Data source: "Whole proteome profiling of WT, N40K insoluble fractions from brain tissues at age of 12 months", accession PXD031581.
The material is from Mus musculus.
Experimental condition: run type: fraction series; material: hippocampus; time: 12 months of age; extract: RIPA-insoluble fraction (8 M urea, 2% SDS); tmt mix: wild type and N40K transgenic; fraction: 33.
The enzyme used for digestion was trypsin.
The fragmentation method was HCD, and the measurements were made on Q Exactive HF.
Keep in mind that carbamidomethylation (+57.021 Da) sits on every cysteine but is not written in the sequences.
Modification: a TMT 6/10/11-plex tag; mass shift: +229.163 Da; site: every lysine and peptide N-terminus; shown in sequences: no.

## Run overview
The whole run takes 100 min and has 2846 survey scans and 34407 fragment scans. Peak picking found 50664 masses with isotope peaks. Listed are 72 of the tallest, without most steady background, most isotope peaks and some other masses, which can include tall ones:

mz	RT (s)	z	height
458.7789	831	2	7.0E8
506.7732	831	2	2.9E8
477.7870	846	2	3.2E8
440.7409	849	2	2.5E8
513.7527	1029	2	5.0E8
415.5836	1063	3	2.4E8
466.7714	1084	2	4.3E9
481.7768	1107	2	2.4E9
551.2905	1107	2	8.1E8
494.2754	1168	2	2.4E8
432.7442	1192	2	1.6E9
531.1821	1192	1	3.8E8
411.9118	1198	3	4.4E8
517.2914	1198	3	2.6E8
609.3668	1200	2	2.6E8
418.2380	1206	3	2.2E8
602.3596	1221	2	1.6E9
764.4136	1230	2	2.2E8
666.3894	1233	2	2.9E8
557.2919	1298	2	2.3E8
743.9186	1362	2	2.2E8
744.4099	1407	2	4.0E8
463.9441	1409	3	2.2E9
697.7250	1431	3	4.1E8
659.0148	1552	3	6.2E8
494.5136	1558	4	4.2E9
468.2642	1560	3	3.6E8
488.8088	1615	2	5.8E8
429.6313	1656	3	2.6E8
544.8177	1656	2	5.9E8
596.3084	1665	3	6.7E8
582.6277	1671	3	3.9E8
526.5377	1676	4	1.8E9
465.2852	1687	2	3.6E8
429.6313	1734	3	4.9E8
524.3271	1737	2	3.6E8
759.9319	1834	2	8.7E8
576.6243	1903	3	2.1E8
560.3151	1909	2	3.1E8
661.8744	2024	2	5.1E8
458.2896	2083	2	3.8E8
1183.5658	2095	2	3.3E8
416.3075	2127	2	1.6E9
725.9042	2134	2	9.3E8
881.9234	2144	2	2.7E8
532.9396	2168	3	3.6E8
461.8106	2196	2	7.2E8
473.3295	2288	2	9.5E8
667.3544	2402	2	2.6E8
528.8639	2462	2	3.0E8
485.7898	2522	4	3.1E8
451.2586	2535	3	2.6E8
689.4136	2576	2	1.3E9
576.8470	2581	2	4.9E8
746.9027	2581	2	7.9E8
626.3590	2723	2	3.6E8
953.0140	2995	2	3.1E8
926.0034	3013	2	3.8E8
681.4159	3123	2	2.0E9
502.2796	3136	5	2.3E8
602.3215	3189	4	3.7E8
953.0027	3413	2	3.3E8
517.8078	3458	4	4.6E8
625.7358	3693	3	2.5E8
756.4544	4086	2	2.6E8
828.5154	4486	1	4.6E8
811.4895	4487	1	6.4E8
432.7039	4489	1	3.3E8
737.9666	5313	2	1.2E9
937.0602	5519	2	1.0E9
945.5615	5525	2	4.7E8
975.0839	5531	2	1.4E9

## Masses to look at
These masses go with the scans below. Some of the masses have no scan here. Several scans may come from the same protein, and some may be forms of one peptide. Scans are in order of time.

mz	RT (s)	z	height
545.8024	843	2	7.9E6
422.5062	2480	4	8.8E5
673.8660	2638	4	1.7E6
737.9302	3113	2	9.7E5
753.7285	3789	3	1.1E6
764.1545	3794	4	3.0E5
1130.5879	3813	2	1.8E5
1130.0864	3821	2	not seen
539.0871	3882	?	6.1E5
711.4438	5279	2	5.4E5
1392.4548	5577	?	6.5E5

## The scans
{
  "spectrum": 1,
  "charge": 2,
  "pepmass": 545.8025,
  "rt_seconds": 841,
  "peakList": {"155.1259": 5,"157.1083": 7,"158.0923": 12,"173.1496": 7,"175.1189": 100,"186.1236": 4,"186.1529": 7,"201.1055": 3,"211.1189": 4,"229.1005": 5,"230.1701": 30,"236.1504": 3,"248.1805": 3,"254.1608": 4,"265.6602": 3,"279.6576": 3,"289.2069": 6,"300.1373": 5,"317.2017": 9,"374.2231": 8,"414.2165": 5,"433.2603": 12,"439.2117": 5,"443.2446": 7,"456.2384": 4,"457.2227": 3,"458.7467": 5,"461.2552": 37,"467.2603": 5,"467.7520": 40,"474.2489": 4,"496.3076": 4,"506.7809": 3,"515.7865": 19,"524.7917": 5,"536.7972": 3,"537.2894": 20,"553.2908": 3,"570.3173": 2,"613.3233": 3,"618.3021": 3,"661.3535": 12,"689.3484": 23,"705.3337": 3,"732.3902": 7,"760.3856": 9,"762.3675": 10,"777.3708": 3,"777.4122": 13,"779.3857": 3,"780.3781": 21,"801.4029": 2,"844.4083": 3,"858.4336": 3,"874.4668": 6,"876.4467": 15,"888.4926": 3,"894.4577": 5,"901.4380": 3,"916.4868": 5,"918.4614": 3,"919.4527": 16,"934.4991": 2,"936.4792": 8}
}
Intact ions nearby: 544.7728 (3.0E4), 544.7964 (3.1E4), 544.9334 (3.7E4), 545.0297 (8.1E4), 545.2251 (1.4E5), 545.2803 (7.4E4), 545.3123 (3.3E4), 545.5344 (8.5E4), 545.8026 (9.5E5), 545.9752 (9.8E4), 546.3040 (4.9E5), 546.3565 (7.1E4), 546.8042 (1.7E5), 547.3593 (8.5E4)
Fragment matches:
  175.1189 y1
  461.2552 b3
  230.1701 cleaved tag
  689.3484 b5
  537.2894 parent-NH3^2
  433.2603 a3
  661.3535 a5
  158.0923 y1-NH3
  760.3856 b6
  317.2017 b1
  374.2231 b2
  157.1083 y1-H2O
  443.2446 b3-H2O
  732.3902 a6
  289.2069 a1
  458.7467 b7^2
  229.1005 internal PM
  300.1373 internal PMA
  916.4868 b7
  456.2384 internal PMAR
  201.1055 internal PM-CO
  613.3233 y5-NH3
  888.4926 a7
  536.7972 parent-H2O^2
Potential peptides:
1. SGSPMARR - 0.98
Source protein: Isoform 4 of Myelin basic protein (Mbp, P04370-4) (or a close relative)

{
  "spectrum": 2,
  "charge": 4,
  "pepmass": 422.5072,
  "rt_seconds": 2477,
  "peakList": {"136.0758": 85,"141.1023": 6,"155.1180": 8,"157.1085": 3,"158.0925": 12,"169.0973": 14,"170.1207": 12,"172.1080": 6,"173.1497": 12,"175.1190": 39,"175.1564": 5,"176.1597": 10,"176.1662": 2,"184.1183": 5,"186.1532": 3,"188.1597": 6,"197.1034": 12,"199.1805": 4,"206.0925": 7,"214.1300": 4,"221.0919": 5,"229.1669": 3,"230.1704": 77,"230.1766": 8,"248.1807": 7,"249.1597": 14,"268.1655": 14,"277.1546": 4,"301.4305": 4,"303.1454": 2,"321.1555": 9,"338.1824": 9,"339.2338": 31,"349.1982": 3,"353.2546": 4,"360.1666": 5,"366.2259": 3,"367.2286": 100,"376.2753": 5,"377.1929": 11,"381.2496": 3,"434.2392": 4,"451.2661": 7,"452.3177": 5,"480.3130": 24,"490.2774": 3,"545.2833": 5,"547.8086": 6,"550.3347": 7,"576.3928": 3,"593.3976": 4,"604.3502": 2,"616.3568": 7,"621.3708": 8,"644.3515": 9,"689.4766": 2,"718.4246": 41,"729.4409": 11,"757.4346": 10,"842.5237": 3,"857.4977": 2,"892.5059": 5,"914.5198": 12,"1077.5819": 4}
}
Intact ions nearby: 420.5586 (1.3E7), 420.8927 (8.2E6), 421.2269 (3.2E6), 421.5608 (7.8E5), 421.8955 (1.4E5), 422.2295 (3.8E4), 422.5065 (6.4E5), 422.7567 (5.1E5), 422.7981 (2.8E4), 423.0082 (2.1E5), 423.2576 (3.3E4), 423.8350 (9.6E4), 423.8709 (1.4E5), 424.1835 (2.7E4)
Fragment matches:
  367.2286 b1
  136.0758 imm Y
  230.1704 cleaved tag
  718.4246 y6
  175.1190 y1
  339.2338 a1
  480.3130 b2
  169.0973 internal PA
  268.1655 internal PAV
  249.1597 internal LY-CO
  914.5198 y8-NH3
  158.0925 y1-NH3
  377.1929 internal YGR
  321.1555 y2-NH3
  338.1824 y2
  621.3708 y5
  550.3347 y4
  451.2661 y3
  547.8086 y9^2
  141.1023 internal PA-CO
  452.3177 a2
  221.0919 internal YG
  184.1183 b1^2
  593.3976 b3
  214.1300 internal GR
  1077.5819 y9-NH3
  434.2392 y3-NH3
  277.1546 internal LY
  490.2774 internal LYGR
  381.2496 internal PAVL
  157.1085 y1-H2O
  857.4977 y7-NH3
  604.3502 y10^2
Potential peptides:
1. HLLYGRPAVLYR - 0.99
Source protein: Autotaxin (Enpp2, Q9R1E6)

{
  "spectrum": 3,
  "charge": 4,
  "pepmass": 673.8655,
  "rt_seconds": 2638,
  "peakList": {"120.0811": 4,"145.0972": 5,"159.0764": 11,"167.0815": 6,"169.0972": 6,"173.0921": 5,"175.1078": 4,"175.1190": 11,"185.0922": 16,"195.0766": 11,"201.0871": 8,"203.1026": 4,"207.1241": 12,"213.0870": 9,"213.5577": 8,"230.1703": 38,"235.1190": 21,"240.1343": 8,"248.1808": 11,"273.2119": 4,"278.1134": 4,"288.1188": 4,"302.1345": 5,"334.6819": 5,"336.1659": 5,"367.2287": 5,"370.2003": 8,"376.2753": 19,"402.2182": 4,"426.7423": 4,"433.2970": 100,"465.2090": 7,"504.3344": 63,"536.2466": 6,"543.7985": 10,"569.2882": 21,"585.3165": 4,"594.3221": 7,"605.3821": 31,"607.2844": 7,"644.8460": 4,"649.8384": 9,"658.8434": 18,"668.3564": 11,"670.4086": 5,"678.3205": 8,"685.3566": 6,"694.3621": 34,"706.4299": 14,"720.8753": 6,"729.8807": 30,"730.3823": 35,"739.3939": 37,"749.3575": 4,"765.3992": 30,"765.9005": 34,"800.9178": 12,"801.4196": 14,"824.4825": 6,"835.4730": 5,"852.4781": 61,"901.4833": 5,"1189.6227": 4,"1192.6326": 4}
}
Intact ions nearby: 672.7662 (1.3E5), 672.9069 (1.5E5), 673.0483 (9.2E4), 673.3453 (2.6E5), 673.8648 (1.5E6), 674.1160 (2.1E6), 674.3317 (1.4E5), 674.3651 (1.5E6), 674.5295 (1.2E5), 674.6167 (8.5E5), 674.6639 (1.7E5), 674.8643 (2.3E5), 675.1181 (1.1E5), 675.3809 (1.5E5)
Fragment matches:
  433.2970 y2
  504.3344 y3
  852.4781 b6
  230.1703 cleaved tag
  739.3939 b5
  730.3823 b12^2+i
  765.9005 b13^2+i
  694.3621 b11^2
  605.3821 y4
  765.3992 b13^2
  729.8807 b12^2
  569.2882 b3
  235.1190 internal PH
  376.2753 y1
  658.8434 b10^2
  185.0922 internal TT-H2O
  801.4196 b14^2+i
  706.4299 y5
  800.9178 b14^2
  207.1241 internal PH-CO
  668.3564 b4
  159.0764 internal SA
  543.7985 b8^2
  649.8384 b10-H2O^2
  370.2003 b5^2
  201.0871 internal EA
  594.3221 b9^2
  607.2844 internal PHTEAA
  465.2090 internal PHTE
  824.4825 a6
  685.3566 b11-H2O^2
  720.8753 b12-H2O^2
  536.2466 internal PHTEA
  367.2287 b1
  173.0921 internal TA
  835.4730 y6
  145.0972 internal TA-CO
  336.1659 internal PHT
  334.6819 b4^2
  302.1345 internal SDV
  288.1188 internal SAE
  585.3165 b9-H2O^2
  175.1078 internal TT-CO
  644.8460 y12-NH3^2
  203.1026 internal TT
  426.7423 b6^2
Potential peptides:
1. HSDVALPHTEAAAAVSAETTAGK - 0.99
Source protein: Regulating synaptic membrane exocytosis 1 (Rims1, F6VBV0)

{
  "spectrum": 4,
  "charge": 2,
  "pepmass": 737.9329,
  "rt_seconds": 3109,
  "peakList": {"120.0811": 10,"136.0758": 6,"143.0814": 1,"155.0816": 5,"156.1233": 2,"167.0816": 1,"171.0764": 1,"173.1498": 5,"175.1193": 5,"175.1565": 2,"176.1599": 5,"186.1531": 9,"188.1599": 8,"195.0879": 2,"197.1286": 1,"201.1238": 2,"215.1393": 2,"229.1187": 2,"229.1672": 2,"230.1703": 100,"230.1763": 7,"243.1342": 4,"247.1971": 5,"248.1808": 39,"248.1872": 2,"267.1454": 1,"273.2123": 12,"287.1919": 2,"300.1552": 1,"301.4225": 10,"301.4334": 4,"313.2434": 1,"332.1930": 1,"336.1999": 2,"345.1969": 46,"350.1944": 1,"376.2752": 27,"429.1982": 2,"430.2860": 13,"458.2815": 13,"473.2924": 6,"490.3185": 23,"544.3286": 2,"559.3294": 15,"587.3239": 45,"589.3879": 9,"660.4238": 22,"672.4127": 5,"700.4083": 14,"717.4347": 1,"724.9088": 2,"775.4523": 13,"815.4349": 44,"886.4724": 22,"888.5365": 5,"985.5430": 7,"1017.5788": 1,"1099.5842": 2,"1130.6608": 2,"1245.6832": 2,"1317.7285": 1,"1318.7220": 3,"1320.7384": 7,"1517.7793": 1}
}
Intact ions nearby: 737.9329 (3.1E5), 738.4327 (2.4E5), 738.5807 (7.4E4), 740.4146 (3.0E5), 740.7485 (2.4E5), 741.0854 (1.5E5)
Fragment matches:
  230.1703 cleaved tag
  345.1969 b1
  587.3239 b3
  815.4349 b5
  376.2752 y1
  490.3185 y2
  886.4724 b6
  660.4238 y4
  559.3294 a3
  700.4083 b4
  775.4523 y5
  430.2860 a2
  458.2815 b2
  589.3879 y3
  985.5430 b7
  473.2924 y2-NH3
  888.5365 y6
  672.4127 a4
  243.1342 internal LE
  1130.6608 y8
  1099.5842 b8
  229.1187 internal ID
  201.1238 internal ID-CO
  429.1982 internal EIDA
  215.1393 internal LE-CO
  1017.5788 y7
  300.1552 internal IDA
Potential peptides:
1. DLEIDAVNK - 0.99
Source protein: Pericentrin (Pcnt, P48725)

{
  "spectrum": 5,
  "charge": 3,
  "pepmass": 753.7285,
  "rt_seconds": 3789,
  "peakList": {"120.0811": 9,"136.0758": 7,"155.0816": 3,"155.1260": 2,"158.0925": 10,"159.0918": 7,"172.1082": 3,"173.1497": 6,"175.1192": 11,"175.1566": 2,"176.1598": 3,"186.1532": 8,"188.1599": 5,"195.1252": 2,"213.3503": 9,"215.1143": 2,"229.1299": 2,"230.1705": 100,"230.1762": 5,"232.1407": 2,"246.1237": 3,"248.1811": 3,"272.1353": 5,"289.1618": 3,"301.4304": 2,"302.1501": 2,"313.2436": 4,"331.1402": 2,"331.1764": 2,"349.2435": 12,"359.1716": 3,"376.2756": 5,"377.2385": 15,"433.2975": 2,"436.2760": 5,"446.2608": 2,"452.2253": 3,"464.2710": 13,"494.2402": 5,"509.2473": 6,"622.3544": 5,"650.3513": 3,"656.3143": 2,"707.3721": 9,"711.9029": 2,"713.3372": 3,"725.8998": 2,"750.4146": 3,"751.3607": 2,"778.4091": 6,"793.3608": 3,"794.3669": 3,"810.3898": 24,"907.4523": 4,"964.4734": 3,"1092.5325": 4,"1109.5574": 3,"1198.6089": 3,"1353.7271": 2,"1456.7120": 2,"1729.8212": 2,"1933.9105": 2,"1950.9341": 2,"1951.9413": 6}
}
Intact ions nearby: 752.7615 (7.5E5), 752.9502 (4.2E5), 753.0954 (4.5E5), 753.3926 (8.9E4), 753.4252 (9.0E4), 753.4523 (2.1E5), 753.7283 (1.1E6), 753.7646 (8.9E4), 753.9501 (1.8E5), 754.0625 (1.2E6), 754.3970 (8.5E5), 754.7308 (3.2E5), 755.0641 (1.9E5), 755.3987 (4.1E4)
Fragment matches:
  230.1705 cleaved tag
  810.3898 y8
  377.2385 b1
  464.2710 b2
  349.2435 a1
  175.1192 y1
  158.0925 y1-NH3
  120.0811 imm F
  707.3721 b4
  136.0758 imm Y
  159.0918 imm W
  509.2473 y5
  778.4091 b5
  622.3544 a3
  272.1353 y3-NH3
  436.2760 a2
  907.4523 b6
  1092.5325 b8
  794.3669 y8-NH3+i
  793.3608 y8-NH3
  650.3513 b3
  750.4146 a5
  155.0816 internal PG
  713.3372 y7
  289.1618 y3
  452.2253 y4
  359.1716 internal PGFG
  964.4734 b7
  656.3143 y6
  446.2608 b2-H2O
  215.1143 y2-NH3
  302.1501 internal PGF
  331.1402 internal SWG
  232.1407 y2
Potential peptides:
1. FSWGAEGQKPGFGYGGR - 0.99
Source protein: Isoform 4 of Myelin basic protein (Mbp, P04370-4) (or a close relative)

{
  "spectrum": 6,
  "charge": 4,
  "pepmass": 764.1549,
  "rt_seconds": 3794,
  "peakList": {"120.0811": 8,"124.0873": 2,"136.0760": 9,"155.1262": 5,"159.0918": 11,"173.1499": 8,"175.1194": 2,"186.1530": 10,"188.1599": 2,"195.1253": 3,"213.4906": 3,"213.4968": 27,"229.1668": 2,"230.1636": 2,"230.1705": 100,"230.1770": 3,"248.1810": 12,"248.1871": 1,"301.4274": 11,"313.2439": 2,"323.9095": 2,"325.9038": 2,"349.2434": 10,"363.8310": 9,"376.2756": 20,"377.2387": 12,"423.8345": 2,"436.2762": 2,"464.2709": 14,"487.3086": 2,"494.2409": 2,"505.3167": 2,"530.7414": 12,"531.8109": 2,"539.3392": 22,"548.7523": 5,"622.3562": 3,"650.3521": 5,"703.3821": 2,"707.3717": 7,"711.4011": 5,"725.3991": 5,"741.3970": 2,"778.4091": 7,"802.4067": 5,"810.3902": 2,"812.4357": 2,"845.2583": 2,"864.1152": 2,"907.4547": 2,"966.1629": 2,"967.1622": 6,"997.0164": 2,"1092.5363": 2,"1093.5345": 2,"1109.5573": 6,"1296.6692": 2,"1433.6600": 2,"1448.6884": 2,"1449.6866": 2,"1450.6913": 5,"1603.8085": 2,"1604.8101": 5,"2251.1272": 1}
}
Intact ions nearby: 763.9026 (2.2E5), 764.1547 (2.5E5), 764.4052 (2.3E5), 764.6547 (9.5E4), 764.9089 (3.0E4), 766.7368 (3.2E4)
Fragment matches:
  230.1705 cleaved tag
  539.3392 y2
  376.2756 y1
  464.2709 b2
  377.2387 b1
  159.0918 imm W
  349.2434 a1
  136.0760 imm Y
  120.0811 imm F
  778.4091 b5
  707.3717 b4
  802.4067 y13^2
  725.3991 b9^2
  1604.8101 y13+i
  650.3521 b3
  622.3562 a3
  1603.8085 y13
  741.3970 y4
  1093.5345 b8+i
  436.2762 a2
  907.4547 b6
  1092.5363 b8
  812.4357 y5
Potential peptides:
1. FSWGAEGQKPGFGYGGRASDYK isolated at M+1 - 0.99
Source protein: Isoform 4 of Myelin basic protein (Mbp, P04370-4) (or a close relative)

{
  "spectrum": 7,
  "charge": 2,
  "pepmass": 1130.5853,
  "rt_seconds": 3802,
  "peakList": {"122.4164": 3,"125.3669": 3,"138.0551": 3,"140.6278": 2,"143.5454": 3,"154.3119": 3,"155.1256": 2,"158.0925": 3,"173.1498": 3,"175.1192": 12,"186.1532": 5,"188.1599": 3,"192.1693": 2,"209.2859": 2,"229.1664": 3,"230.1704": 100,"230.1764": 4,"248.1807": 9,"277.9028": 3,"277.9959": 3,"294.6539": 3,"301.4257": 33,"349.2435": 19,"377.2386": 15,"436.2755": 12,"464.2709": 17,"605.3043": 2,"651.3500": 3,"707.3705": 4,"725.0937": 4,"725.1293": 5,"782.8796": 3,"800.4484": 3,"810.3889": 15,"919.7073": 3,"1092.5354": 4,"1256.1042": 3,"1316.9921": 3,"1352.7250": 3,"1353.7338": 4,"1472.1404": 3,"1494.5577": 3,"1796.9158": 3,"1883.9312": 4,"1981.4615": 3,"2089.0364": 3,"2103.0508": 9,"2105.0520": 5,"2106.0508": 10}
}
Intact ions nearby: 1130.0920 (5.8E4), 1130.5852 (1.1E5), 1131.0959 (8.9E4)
Fragment matches:
  230.1704 cleaved tag
  349.2435 a1
  464.2709 b2
  377.2386 b1
  810.3889 y8
  436.2755 a2
  175.1192 y1
  1092.5354 b8
  707.3705 b4
  1353.7338 y11+i
  1352.7250 y11
  158.0925 y1-NH3
Potential peptides:
1. FSWGAEGQKPGFGYGGR isolated at M+1 - 0.60
2. FSWGAEGQ(+0.98)KPGFGYGGR - 0.20
Source protein: Isoform 4 of Myelin basic protein (Mbp, P04370-4) (or a close relative), if the peptide is right

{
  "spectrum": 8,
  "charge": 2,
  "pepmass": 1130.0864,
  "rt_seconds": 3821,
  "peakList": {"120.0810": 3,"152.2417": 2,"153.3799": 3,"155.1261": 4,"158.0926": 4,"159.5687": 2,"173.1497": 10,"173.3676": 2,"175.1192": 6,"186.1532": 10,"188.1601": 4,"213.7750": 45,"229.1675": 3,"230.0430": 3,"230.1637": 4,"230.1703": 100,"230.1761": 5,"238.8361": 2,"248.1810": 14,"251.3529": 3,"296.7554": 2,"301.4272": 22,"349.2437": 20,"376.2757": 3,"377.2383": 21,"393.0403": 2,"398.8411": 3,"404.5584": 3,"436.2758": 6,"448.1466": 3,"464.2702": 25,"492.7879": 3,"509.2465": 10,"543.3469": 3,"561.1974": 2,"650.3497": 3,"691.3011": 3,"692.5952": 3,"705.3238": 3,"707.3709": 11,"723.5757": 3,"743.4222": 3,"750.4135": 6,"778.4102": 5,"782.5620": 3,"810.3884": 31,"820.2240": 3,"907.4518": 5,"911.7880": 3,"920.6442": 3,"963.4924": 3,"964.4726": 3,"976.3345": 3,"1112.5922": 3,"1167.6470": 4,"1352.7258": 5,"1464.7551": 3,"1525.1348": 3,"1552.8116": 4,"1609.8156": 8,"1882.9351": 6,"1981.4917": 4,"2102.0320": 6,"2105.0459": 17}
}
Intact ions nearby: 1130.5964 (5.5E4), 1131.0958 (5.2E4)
The same neutral mass as scan 5, in a different charge state. Shared peaks include that scan's b3, b4, b5, b6, b7, y1, y5 and y8.
Fragment matches:
  230.1703 cleaved tag
  810.3884 y8
  464.2702 b2
  377.2383 b1
  349.2437 a1
  707.3709 b4
  509.2465 y5
  1609.8156 y14
  175.1192 y1
  436.2758 a2
  750.4135 a5
  1882.9351 y16
  1352.7258 y11
  778.4102 b5
  907.4518 b6
  1552.8116 y13
  158.0926 y1-NH3
  1167.6470 y9
  1464.7551 y12-NH3
  650.3497 b3
  964.4726 b7
  543.3469 internal GQK
  120.0810 imm F
Potential peptides:
1. FSWGAEGQKPGFGYGGR - 0.99
Source protein: Isoform 4 of Myelin basic protein (Mbp, P04370-4) (or a close relative)

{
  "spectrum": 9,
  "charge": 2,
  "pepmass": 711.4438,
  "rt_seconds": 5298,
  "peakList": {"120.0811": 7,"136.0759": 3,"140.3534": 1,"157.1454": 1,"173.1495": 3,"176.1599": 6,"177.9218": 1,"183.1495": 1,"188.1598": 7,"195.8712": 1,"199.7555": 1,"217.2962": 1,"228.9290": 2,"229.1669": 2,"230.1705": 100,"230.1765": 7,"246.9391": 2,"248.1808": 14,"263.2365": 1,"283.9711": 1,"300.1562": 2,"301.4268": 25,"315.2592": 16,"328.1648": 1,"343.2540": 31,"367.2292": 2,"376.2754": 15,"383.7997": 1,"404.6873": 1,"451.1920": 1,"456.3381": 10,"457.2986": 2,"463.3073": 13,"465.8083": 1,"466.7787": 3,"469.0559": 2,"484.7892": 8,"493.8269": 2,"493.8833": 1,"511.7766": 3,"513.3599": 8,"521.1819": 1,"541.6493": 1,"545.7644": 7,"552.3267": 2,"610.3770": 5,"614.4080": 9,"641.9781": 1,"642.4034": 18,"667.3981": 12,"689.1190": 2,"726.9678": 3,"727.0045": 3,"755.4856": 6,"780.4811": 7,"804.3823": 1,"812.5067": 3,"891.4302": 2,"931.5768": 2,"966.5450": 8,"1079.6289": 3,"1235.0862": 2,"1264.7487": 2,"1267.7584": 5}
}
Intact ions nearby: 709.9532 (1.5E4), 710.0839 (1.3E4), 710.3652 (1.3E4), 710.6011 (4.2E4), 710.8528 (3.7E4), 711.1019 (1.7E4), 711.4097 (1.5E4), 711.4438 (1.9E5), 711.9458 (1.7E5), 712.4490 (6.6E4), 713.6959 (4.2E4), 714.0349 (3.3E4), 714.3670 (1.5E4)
Fragment matches:
  230.1705 cleaved tag
  343.2540 b1
  642.4034 b4
  315.2592 a1
  376.2754 y1
  463.3073 y2
  667.3981 y4
  456.3381 b2
  614.4080 a4
  513.3599 b3
  966.5450 y7
  780.4811 y5
  120.0811 imm F
  755.4856 b5
  610.3770 y3
  1079.6289 y8
  812.5067 b6
  300.1562 internal LGE
Potential peptides:
1. LLGELGFSK - 0.99
Source protein: Ribonucleoside-diphosphate reductase subunit M2 B (Rrm2b, Q6PEE3)

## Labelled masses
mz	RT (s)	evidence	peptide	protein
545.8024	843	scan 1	SGSPMARR	Mbp (or a close relative)
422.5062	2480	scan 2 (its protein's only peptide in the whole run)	HLLYGRPAVLYR	Enpp2 (rests on one peptide)
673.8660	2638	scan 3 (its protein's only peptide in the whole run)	HSDVALPHTEAAAAVSAETTAGK	Rims1 (rests on one peptide)
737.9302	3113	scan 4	DLEIDAVNK	Pcnt
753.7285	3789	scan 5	FSWGAEGQKPGFGYGGR	Mbp (or a close relative)
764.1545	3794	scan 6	FSWGAEGQKPGFGYGGRASDYK isolated at M+1	Mbp (or a close relative)
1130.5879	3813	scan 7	FSWGAEGQKPGFGYGGR isolated at M+1 (uncertain)	Mbp (or a close relative), if the peptide is right
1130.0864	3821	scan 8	FSWGAEGQKPGFGYGGR	Mbp (or a close relative)
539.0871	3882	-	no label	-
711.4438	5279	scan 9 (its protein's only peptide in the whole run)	LLGELGFSK	Rrm2b (rests on one peptide)
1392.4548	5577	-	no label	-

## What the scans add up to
- Scans 1, 5, 6 and 8: 3 peptides of Isoform 4 of Myelin basic protein (Mbp, P04370-4). These scans cover residues 138-159 and 188-195 of its 195 residues. Each could also come from a close relative. Scan 7 may belong here too.